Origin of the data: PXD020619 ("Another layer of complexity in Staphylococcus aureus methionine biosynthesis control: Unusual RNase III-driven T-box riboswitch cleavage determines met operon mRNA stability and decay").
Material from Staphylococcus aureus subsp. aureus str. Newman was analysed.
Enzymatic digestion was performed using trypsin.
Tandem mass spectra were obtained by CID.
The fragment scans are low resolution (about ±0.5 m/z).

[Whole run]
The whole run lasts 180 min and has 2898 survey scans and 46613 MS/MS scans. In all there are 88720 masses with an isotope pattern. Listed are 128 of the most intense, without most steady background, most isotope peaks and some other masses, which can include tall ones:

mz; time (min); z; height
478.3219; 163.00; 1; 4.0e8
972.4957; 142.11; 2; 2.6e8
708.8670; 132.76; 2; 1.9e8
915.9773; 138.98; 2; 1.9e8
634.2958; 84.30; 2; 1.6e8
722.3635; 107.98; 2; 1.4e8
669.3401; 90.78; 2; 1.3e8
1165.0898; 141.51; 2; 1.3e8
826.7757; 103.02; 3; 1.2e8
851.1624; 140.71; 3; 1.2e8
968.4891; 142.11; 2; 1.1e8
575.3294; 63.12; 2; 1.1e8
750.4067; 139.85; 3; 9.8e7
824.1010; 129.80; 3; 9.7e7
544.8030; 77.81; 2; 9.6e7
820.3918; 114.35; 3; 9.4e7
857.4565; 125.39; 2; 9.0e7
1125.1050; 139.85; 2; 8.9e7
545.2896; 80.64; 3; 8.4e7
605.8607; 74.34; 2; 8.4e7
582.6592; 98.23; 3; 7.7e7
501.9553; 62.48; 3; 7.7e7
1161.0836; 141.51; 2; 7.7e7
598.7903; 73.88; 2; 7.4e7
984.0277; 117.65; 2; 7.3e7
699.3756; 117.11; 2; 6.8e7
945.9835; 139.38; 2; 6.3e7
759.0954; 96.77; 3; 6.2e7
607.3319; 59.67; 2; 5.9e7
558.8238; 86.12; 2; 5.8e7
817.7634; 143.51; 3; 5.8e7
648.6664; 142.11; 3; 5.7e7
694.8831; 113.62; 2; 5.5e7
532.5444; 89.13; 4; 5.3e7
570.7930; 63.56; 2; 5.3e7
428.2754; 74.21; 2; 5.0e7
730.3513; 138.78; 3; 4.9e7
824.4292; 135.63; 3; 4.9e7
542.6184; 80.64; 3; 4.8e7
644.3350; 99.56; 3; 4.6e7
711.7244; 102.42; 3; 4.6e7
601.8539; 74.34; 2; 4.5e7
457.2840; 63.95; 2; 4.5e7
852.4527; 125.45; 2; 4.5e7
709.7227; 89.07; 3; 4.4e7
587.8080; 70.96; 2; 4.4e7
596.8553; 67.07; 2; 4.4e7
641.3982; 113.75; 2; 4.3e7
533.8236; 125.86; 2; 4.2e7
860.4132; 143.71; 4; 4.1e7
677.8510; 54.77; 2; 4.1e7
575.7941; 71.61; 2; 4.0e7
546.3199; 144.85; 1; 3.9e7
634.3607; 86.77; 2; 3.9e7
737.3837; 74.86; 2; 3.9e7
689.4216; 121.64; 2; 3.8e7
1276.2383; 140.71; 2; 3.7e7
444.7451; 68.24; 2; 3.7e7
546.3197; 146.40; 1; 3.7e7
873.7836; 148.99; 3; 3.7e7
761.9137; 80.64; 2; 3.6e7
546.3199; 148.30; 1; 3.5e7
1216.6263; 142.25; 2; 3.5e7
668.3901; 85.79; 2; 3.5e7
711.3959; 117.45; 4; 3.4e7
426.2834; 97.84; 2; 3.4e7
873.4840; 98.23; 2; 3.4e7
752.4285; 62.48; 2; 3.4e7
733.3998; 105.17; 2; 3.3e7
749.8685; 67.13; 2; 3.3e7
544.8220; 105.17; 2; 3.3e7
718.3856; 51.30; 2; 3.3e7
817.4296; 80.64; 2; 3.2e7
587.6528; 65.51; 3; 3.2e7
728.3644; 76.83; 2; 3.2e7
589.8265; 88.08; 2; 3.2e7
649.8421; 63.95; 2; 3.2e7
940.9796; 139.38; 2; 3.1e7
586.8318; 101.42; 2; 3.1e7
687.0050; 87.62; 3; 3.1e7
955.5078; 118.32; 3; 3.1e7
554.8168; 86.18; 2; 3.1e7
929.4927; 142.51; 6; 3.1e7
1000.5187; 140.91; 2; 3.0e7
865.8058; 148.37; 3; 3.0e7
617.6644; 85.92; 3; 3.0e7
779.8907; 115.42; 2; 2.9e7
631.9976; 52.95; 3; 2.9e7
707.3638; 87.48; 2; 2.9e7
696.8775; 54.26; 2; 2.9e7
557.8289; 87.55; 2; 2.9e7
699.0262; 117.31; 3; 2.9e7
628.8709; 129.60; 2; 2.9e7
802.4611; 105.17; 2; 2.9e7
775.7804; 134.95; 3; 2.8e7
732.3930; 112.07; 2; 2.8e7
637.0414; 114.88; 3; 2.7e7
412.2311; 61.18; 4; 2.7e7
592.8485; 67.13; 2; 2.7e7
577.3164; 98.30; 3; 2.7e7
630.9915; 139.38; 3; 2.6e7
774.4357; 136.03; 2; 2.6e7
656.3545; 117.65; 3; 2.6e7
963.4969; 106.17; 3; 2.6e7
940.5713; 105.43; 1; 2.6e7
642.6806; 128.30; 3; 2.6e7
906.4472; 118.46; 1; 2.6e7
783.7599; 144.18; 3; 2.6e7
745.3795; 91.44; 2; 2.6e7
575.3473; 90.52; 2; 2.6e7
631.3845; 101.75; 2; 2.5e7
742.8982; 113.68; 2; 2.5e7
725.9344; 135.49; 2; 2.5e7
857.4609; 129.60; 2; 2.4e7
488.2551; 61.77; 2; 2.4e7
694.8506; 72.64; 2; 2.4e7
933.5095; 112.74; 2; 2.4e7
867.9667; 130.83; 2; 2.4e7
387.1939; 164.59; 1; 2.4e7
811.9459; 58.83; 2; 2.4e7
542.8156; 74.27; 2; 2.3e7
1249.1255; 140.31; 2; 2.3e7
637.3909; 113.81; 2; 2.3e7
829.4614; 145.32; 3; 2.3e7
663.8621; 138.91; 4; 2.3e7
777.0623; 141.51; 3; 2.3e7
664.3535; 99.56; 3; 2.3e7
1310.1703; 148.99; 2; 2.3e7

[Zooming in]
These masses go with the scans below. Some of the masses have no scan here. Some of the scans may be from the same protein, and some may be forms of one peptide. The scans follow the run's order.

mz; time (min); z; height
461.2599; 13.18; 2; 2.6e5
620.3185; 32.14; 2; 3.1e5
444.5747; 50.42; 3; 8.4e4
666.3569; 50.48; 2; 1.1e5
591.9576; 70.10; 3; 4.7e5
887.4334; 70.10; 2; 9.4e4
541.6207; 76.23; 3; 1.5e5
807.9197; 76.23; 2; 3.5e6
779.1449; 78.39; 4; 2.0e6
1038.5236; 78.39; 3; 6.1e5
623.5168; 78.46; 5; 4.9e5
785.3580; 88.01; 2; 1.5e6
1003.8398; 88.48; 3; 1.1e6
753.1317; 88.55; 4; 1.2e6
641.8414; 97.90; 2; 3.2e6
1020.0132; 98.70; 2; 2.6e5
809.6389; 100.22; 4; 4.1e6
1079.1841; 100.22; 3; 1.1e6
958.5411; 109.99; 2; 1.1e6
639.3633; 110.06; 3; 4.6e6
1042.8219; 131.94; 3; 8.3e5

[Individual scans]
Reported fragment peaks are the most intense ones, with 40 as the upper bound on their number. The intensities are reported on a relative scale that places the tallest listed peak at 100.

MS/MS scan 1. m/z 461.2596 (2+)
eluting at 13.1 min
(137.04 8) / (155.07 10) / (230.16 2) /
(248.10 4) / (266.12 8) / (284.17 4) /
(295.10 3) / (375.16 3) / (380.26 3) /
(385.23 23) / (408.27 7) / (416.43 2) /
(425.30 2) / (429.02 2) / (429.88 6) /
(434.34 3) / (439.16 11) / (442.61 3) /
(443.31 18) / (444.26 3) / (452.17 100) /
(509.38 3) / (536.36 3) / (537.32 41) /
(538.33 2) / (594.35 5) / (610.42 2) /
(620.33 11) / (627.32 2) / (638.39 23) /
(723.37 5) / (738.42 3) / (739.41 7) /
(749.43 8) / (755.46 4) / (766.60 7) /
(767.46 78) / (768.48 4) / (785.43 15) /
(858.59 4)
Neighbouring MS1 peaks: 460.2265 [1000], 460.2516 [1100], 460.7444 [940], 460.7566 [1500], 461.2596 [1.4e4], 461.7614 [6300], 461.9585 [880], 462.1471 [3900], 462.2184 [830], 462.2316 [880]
ID: R(+10)QLETEK(+8)
Estimated probability: 99%
Alternatives: none close
Interpreted peaks: 137.04: y1-H2O, 155.07: y1, 266.12: y2-H2O, 284.17: y2, 295.10: b2, 380.26: a3, 385.23: y3, 408.27: b3, 452.17: prec-H2O(2+), 509.38: a4, 537.32: b4, 538.33: b4 M+1, 620.33: b5-H2O, 627.32: y5, 638.39: b5, 738.42: y6-NH3, 739.41: a6, 749.43: b6-H2O, 755.46: y6, 767.46: b6, 768.48: b6 M+1

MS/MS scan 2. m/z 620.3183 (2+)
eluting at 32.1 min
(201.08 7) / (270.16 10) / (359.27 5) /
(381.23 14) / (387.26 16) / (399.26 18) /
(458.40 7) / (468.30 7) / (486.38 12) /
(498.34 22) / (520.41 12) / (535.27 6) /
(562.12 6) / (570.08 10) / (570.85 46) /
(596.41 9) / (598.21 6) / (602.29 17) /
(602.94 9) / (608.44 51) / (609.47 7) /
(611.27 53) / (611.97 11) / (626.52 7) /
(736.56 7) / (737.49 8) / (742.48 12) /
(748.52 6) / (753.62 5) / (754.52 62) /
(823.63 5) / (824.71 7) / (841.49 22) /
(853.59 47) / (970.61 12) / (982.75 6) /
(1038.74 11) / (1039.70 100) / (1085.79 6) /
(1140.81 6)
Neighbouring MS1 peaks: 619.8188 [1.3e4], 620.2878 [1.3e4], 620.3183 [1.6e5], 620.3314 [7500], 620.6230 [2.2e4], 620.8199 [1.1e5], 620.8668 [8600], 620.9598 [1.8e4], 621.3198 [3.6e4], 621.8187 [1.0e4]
ID: VTGEVQQVEDK(+8)
Estimated probability: 99%
Alternatives: none close
Interpreted peaks: 201.08: b2, 270.16: y2, 359.27: a4, 381.23: y3-H2O, 387.26: b4, 399.26: y3, 458.40: a5, 468.30: b5-H2O, 486.38: b5, 498.34: y4, 520.41: y9(2+), 570.85: y10(2+), 596.41: b6-H2O, 608.44: y5-H2O, 611.27: prec-H2O(2+), 626.52: y5, 736.56: y6-H2O, 737.49: y6-NH3, 742.48: b7, 754.52: y6, 823.63: b8-H2O, 841.49: b8, 853.59: y7, 970.61: b9, 1039.70: y9, 1085.79: b10, 1140.81: y10

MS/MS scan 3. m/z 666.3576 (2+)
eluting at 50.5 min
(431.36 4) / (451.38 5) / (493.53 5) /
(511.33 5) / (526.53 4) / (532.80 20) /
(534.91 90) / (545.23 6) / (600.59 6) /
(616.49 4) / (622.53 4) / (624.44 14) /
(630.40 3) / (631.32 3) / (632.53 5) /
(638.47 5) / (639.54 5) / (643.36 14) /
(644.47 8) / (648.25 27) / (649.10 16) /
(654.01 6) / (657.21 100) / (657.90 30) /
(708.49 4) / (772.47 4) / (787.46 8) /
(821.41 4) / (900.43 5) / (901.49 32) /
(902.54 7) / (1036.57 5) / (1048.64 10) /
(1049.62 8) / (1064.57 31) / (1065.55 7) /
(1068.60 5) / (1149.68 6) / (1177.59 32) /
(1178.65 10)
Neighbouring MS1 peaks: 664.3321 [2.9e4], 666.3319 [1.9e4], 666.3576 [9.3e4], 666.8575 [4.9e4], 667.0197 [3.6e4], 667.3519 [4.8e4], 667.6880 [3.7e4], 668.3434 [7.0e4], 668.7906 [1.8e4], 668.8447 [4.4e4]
ID: R(+10)QSEIYNYIK(+8)
Estimated probability: 99%
Alternatives: none close
Interpreted peaks: 431.36: y3, 511.33: b4, 532.80: b8(2+), 545.23: y4, 624.44: b5, 657.21: prec-H2O(2+), 708.49: y5, 787.46: b6, 821.41: y6, 901.49: b7, 902.54: b7 M+1, 1036.57: a8, 1064.57: b8, 1065.55: b8 M+1, 1149.68: a9, 1177.59: b9, 1178.65: b9 M+1

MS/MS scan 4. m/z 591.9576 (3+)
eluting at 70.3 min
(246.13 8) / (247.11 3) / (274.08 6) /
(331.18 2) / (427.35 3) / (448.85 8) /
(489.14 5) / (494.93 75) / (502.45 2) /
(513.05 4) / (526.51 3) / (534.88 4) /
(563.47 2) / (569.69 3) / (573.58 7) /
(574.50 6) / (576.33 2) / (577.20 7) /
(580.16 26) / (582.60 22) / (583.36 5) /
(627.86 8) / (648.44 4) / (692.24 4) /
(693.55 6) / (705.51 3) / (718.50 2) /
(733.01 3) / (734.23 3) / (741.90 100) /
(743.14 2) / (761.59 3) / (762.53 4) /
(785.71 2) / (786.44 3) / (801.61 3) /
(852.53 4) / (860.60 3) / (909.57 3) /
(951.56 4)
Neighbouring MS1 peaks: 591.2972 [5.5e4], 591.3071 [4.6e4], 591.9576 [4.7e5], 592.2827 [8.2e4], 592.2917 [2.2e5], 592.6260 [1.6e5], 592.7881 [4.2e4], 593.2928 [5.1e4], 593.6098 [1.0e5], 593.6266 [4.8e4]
ID: QYPMTQEGFEK(+8)LER(+10)
Estimated probability: 99%
Alternatives: none close
Interpreted peaks: 274.08: b2-H2O, 427.35: y3, 448.85: y7(2+), 494.93: y12(3+), 563.47: y4, 627.86: y10(2+), 693.55: y11(2+), 741.90: y12(2+)

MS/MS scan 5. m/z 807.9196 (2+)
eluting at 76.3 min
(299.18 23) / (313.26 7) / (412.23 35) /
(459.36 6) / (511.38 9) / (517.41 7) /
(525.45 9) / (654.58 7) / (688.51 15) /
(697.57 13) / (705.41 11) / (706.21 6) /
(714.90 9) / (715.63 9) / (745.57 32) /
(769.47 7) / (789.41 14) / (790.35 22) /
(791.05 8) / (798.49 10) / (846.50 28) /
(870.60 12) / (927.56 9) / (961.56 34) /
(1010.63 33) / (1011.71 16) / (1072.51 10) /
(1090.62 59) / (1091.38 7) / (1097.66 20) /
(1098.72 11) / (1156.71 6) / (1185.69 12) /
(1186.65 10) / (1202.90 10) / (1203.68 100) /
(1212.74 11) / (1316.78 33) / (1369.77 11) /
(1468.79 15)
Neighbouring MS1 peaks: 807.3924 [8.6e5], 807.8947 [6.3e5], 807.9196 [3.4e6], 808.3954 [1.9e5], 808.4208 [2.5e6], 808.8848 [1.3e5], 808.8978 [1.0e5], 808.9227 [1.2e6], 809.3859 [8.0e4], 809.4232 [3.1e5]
ID: NALIIEDTGDNNVVK
Estimated probability: 99%
Alternatives: none close
Interpreted peaks: 299.18: b3, 412.23: b4, 459.36: y4, 525.45: b5, 654.58: b6, 688.51: y6, 715.63: y13(2+), 745.57: y7, 769.47: b7, 846.50: y8, 870.60: b8, 927.56: b9, 961.56: y9, 1072.51: y10-H2O, 1090.62: y10, 1156.71: b11, 1185.69: y11-H2O, 1203.68: y11, 1316.78: y12, 1369.77: b13, 1468.79: b14

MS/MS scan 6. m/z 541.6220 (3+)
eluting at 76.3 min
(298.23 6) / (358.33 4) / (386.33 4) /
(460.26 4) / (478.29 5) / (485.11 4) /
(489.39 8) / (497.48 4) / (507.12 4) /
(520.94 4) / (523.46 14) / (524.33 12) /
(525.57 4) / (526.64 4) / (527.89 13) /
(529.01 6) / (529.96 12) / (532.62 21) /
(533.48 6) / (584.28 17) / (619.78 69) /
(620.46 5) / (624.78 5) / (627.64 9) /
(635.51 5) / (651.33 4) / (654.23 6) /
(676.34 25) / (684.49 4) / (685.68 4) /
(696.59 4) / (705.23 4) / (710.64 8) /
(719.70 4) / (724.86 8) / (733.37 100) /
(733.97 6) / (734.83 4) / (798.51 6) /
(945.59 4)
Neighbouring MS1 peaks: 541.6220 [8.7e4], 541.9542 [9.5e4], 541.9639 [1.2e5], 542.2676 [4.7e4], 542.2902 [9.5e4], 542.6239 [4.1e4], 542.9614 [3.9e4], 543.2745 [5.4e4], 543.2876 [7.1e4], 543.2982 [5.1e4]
ID: NALIIEDTGDNNVVK(+8)
Estimated probability: 25%
Alternatives: something unlisted (prob. 75%)
Interpreted peaks: 676.34: b13-H2O(2+)

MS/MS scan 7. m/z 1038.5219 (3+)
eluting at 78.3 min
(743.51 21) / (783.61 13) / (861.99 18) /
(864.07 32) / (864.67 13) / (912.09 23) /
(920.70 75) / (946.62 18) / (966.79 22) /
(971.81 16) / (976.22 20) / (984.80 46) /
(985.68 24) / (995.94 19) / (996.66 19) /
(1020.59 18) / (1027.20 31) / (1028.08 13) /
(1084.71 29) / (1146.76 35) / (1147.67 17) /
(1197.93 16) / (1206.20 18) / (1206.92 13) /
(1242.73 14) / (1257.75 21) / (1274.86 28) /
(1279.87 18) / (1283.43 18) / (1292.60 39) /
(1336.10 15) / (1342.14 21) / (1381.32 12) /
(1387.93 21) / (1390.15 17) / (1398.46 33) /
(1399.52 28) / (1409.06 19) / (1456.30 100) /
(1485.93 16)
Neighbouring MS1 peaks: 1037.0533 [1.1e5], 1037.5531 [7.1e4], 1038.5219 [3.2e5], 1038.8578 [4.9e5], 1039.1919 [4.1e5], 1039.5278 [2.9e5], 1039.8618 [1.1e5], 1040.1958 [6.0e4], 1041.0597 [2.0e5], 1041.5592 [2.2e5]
ID: KAVEQEENDAKKDQLLQSLNEGDVIDGK
Estimated probability: 90%
Alternatives: none close
Interpreted peaks: 743.51: b13(2+), 864.07: b15(2+), 920.70: b16(2+), 946.62: y9, 984.80: b17(2+), 1084.71: b19(2+) or y20-H2O(2+), 1146.76: y11, 1147.67: y11 M+1, 1206.20: b21(2+) or y22-H2O(2+), 1242.73: b11, 1257.75: y12-NH3, 1274.86: y12, 1279.87: y23(2+), 1283.43: b23-H2O(2+), 1292.60: b23(2+), 1342.14: b24(2+), 1387.93: y13, 1398.46: b25(2+), 1485.93: b13

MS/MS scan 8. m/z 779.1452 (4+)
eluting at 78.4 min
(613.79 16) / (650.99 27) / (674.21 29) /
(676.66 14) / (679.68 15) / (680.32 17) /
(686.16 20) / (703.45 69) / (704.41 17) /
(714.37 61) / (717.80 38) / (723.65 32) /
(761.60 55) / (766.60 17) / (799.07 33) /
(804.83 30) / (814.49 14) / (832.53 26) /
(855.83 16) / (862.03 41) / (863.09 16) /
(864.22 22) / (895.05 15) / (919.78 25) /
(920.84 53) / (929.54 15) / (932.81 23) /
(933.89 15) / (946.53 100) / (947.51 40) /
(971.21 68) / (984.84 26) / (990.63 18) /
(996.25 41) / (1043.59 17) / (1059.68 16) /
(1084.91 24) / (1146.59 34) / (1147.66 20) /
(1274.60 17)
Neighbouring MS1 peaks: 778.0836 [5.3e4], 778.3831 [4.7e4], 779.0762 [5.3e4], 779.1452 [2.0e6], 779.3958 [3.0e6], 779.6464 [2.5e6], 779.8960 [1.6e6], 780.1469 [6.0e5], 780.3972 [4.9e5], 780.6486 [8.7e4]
Same neutral mass as scan 7, at another charge and at about the same time. Recurring here: that scan's b15(2+), b16(2+), b17(2+), y9, y11 and y12.
ID: KAVEQEENDAKKDQLLQSLNEGDVIDGK
Estimated probability: 99%
Alternatives: none close
Interpreted peaks: 686.16: b12(2+) or b18(3+), 703.45: y7, 704.41: y7 M+1, 814.49: b7, 832.53: y8, 862.03: b23(3+), 864.22: b15(2+), 895.05: b24(3+), 920.84: b16(2+), 929.54: y9-NH3, 932.81: b25(3+), 946.53: y9, 947.51: y9 M+1, 971.21: b26(3+), 984.84: b17(2+), 996.25: y27(3+), 1043.59: b9, 1059.68: y10, 1084.91: b19(2+) or y20-H2O(2+), 1146.59: y11, 1147.66: y11 M+1, 1274.60: y12

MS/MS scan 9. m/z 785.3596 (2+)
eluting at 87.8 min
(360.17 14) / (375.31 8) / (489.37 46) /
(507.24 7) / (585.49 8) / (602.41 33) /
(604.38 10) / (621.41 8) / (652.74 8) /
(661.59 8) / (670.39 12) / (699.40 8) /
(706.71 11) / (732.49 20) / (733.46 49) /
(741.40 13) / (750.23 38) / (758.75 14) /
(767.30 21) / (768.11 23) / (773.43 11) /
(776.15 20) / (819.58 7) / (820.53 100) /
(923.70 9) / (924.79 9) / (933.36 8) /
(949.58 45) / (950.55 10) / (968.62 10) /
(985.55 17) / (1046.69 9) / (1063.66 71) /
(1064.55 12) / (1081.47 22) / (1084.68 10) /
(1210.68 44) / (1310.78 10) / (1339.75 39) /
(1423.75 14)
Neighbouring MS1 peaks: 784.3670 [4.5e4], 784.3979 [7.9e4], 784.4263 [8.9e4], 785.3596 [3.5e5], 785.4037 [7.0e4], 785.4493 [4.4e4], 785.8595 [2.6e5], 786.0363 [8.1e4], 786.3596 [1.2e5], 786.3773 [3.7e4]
ID: TEEFNESMINDIK
Estimated probability: 99%
Alternatives: none close
Interpreted peaks: 360.17: b3, 375.31: y3, 489.37: y4, 507.24: b4, 585.49: y5-NH3, 602.41: y5, 604.38: b5-NH3, 621.41: b5, 661.59: y11-H2O(2+), 670.39: y11(2+), 732.49: b6-H2O, 733.46: y6, 750.23: b6, 819.58: b7-H2O, 820.53: y7, 949.58: y8, 950.55: y8 M+1, 1063.66: y9, 1081.47: b9, 1210.68: y10, 1339.75: y11, 1423.75: b12

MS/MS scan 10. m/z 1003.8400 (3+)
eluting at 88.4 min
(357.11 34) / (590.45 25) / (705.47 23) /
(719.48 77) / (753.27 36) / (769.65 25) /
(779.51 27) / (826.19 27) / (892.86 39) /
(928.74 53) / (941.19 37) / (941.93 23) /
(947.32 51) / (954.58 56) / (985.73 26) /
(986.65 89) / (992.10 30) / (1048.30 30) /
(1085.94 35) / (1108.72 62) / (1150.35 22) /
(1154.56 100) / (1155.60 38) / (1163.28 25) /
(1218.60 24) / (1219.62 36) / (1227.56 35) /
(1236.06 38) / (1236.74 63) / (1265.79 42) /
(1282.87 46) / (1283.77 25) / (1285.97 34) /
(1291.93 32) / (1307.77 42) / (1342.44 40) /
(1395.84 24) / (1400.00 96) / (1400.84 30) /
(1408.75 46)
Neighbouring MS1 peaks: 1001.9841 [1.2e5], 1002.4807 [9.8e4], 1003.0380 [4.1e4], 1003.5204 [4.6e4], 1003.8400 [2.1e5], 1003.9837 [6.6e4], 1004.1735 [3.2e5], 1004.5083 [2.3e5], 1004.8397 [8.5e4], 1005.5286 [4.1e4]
ID: AVEQEENDAK(+8)K(+8)DQLLQSLNEGDVIDGK(+8)
Estimated probability: 99%
Alternatives: none close
Interpreted peaks: 769.65: y21-H2O(3+), 928.74: b16(2+), 947.32: y25(3+), 954.58: y9, 986.65: b9, 1048.30: y19(2+), 1085.94: b19(2+), 1150.35: b20(2+), 1154.56: y11, 1155.60: y11 M+1, 1218.60: y22-H2O(2+) or y22-NH3(2+), 1227.56: y22(2+), 1236.06: b22(2+), 1282.87: y12, 1283.77: y12 M+1, 1285.97: b23(2+), 1291.93: y23(2+), 1342.44: b24(2+), 1395.84: y13, 1400.00: b25(2+)

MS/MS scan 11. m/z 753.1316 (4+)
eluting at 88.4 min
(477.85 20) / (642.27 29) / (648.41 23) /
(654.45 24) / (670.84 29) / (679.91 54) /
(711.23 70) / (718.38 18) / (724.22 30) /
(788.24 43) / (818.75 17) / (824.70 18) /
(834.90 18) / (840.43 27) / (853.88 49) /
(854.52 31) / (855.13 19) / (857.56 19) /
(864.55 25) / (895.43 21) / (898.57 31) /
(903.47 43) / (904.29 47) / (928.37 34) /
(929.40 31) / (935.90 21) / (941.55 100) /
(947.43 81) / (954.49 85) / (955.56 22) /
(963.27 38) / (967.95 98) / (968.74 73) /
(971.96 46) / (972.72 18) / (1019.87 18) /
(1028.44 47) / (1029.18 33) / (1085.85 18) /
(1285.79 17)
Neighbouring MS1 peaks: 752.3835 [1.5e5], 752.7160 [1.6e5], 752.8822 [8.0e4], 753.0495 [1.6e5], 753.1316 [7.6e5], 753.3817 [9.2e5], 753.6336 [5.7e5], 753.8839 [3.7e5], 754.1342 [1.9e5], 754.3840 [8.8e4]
Same neutral mass as scan 10, in a different charge state and at about the same time. Shared peaks include scan 10's b16(2+), b19(2+), b23(2+), y9 and y25(3+).
ID: AVEQEENDAK(+8)K(+8)DQLLQSLNEGDVIDGK(+8)
Estimated probability: 99%
Alternatives: none close
Interpreted peaks: 477.85: y9(2+), 648.41: b17(3+), 654.45: y6, 711.23: y7, 724.22: b19(3+), 824.70: b22(3+), 840.43: y8, 857.56: b23(3+), 864.55: b15(2+), 895.43: b24(3+), 904.29: y24(3+), 928.37: b16(2+), 947.43: y25(3+), 954.49: y9, 955.56: y9 M+1, 971.96: b17(2+), 1028.44: b18(2+), 1085.85: b19(2+), 1285.79: b23(2+)

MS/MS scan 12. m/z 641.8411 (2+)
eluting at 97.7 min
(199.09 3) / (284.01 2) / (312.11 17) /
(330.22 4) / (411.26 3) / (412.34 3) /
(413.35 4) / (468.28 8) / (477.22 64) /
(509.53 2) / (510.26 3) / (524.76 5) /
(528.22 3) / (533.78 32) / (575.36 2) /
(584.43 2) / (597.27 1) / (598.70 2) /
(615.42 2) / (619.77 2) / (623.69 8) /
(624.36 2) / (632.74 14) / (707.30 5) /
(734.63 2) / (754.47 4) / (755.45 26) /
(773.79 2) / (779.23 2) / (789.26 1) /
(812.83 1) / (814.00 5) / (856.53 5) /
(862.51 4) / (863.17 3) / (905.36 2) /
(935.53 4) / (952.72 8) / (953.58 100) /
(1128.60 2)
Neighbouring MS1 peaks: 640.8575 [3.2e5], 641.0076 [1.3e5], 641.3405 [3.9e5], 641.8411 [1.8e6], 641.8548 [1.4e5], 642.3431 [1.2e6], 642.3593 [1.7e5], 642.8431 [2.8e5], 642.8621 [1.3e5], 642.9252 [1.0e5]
ID: DTLPTPFENIK(+8)
Estimated probability: 99%
Alternatives: none close
Interpreted peaks: 199.09: b2-H2O, 312.11: b3-H2O, 330.22: b3, 468.28: y8-H2O(2+), 477.22: y8(2+), 510.26: b5-H2O, 528.22: b5, 533.78: y9(2+), 632.74: prec-H2O(2+), 754.47: b7-H2O, 755.45: y6, 856.53: y7, 935.53: y8-H2O, 953.58: y8, 1128.60: b10

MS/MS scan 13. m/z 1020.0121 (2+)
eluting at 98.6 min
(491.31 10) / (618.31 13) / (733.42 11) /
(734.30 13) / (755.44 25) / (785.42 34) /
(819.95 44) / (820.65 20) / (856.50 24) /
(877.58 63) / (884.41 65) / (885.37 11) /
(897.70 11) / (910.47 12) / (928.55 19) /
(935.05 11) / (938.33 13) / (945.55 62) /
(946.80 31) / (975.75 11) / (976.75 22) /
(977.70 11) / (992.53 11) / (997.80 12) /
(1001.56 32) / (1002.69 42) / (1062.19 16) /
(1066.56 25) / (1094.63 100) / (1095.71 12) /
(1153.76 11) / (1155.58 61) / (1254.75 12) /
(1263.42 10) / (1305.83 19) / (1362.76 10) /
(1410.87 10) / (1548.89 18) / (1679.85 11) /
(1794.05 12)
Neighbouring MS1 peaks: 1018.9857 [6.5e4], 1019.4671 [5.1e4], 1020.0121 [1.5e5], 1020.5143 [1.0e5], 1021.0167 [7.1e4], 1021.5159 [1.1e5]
ID: GLDDEVRVPLPNGGEMNVK
Estimated probability: 99%
Alternatives: none close
Interpreted peaks: 491.31: y4, 734.30: y7, 755.44: y14(2+), 785.42: b7, 819.95: y15(2+), 856.50: a8, 877.58: y16(2+), 884.41: b8, 885.37: b8 M+1, 897.70: b17(2+), 928.55: y9-NH3, 935.05: y17(2+), 945.55: y9, 1094.63: b10, 1095.71: b10 M+1, 1155.58: y11, 1254.75: y12, 1305.83: b12, 1362.76: b13, 1410.87: y13, 1548.89: b15, 1679.85: b16, 1794.05: b17

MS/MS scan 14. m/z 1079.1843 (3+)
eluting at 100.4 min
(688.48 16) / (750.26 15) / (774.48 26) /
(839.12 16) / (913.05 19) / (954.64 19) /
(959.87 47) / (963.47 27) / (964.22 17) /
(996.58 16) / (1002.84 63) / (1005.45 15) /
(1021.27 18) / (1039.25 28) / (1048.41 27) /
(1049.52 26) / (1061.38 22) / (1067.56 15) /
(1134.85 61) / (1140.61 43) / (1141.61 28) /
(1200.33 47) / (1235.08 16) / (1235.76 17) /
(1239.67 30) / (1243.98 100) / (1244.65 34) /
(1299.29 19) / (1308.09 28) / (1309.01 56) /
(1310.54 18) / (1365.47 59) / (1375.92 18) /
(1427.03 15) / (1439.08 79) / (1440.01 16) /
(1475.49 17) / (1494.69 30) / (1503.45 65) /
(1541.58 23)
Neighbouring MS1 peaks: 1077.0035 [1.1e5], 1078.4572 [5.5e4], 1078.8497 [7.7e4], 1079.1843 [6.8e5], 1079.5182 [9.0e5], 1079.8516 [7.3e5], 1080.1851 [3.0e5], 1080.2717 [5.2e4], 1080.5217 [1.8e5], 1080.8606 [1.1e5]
ID: TEEFNESMINDIK(+8)EGDK(+8)VTGEVQQVEDK(+8)
Estimated probability: 99%
Alternatives: none close
Interpreted peaks: 688.48: y12(2+), 750.26: b6, 774.48: y14(2+), 839.12: y15(2+), 954.64: y17-H2O(2+), 959.87: y25(3+), 963.47: y17(2+), 1002.84: y26(3+), 1021.27: y18(2+), 1048.41: b18(2+), 1134.85: y20(2+), 1140.61: y10, 1141.61: y10 M+1, 1200.33: y21(2+), 1239.67: y11, 1243.98: y22(2+), 1299.29: y23-H2O(2+), 1308.09: y23(2+), 1310.54: b11, 1365.47: y24(2+), 1375.92: y12, 1439.08: y25(2+), 1503.45: y26(2+), 1541.58: b27(2+)

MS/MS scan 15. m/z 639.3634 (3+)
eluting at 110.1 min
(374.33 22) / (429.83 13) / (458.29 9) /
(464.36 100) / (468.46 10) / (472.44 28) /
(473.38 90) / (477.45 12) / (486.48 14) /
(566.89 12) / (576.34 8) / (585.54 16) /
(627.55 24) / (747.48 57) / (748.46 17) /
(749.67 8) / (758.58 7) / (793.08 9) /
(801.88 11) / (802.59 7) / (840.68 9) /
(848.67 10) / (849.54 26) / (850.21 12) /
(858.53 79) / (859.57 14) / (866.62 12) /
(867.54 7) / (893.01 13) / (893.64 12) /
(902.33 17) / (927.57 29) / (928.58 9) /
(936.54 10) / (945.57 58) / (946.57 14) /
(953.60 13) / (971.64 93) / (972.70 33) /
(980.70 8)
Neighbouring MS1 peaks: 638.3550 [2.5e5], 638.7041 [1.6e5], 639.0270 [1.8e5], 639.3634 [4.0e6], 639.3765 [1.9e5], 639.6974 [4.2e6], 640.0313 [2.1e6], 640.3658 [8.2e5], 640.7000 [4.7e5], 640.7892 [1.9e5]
ID: ISLSIKDTLPTPFENIK
Estimated probability: 99%
Alternatives: none close
Interpreted peaks: 374.33: y3, 429.83: b8(2+), 464.36: y8-H2O(2+), 468.46: y12(3+), 473.38: y8(2+), 477.45: b9-H2O(2+), 486.48: b9(2+), 585.54: b11(2+), 747.48: y6, 748.46: y6 M+1, 758.58: y13(2+), 801.88: y14(2+), 849.54: y15-H2O(2+), 858.53: b8 or y15(2+), 902.33: y16(2+), 927.57: y8-H2O, 928.58: y8-H2O M+1, 945.57: y8, 946.57: y8 M+1, 953.60: b9-H2O, 971.64: b9, 972.70: b9 M+1

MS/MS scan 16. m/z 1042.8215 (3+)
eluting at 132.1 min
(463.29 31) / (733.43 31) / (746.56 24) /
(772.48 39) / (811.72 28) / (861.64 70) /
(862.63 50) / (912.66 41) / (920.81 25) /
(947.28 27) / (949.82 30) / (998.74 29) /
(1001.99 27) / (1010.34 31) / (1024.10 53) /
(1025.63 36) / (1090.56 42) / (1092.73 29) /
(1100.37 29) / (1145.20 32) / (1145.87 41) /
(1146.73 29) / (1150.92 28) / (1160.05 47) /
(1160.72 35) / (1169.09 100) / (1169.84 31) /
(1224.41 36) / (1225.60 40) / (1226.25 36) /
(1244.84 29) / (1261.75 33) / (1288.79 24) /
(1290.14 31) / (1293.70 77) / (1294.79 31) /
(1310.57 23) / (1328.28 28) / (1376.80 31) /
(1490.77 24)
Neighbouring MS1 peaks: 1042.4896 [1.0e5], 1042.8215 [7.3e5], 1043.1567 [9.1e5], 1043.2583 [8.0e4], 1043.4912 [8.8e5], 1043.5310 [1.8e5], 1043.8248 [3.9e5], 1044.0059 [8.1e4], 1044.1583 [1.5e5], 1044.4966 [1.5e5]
ID: TVTFVELPGDEEESYQIVGSAESDAFNGK(+8)
Estimated probability: 60%
Alternatives: something unlisted (prob. 40%)
Interpreted peaks: 746.56: y7, 772.48: b7-H2O, 1090.56: y11, 1169.09: y22(2+), 1225.60: y23(2+), 1290.14: y24(2+)

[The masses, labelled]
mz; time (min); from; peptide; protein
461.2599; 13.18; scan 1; R(+10)QLETEK(+8); rpsA
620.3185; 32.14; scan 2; VTGEVQQVEDK(+8); rpsA
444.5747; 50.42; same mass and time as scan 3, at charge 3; R(+10)QSEIYNYIK(+8); lexA
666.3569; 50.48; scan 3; R(+10)QSEIYNYIK(+8); lexA
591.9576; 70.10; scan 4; QYPMTQEGFEK(+8)LER(+10); greA
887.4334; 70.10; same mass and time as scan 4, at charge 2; QYPMTQEGFEK(+8)LER(+10); greA
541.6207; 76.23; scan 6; NALIIEDTGDNNVVK(+8) (only a guess); greA, if the peptide is right
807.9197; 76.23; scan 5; NALIIEDTGDNNVVK; greA
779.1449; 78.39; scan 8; KAVEQEENDAKKDQLLQSLNEGDVIDGK; a variant or close relative of rpsA
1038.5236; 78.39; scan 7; KAVEQEENDAKKDQLLQSLNEGDVIDGK; a variant or close relative of rpsA
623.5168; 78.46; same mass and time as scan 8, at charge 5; KAVEQEENDAKKDQLLQSLNEGDVIDGK; a variant or close relative of rpsA
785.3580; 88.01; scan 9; TEEFNESMINDIK; rpsA
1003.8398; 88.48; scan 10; AVEQEENDAK(+8)K(+8)DQLLQSLNEGDVIDGK(+8); a variant or close relative of rpsA
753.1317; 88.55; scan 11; AVEQEENDAK(+8)K(+8)DQLLQSLNEGDVIDGK(+8); a variant or close relative of rpsA
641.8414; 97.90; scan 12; DTLPTPFENIK(+8); rpsA
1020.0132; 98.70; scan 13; GLDDEVRVPLPNGGEMNVK; greA
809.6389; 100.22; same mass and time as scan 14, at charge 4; TEEFNESMINDIK(+8)EGDK(+8)VTGEVQQVEDK(+8); rpsA
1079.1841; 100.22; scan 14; TEEFNESMINDIK(+8)EGDK(+8)VTGEVQQVEDK(+8); rpsA
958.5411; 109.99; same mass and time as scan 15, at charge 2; ISLSIKDTLPTPFENIK; rpsA
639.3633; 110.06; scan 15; ISLSIKDTLPTPFENIK; rpsA
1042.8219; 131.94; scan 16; TVTFVELPGDEEESYQIVGSAESDAFNGK(+8) (uncertain); greA, if the peptide is right

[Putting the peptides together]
- Scans 1, 2, 7, 8, 9, 10, 11, 12, 14 and 15: 8 peptides of Small ribosomal subunit protein bS1 (rpsA, Q99U14) or of its close relatives.
- Scans 4, 5 and 13: 3 peptides of Transcription elongation factor GreA (greA, A6QHF1). These scans cover residues 6-19, 74-88 and 135-153 of its 158 residues. Scans 6 and 16 may belong here too.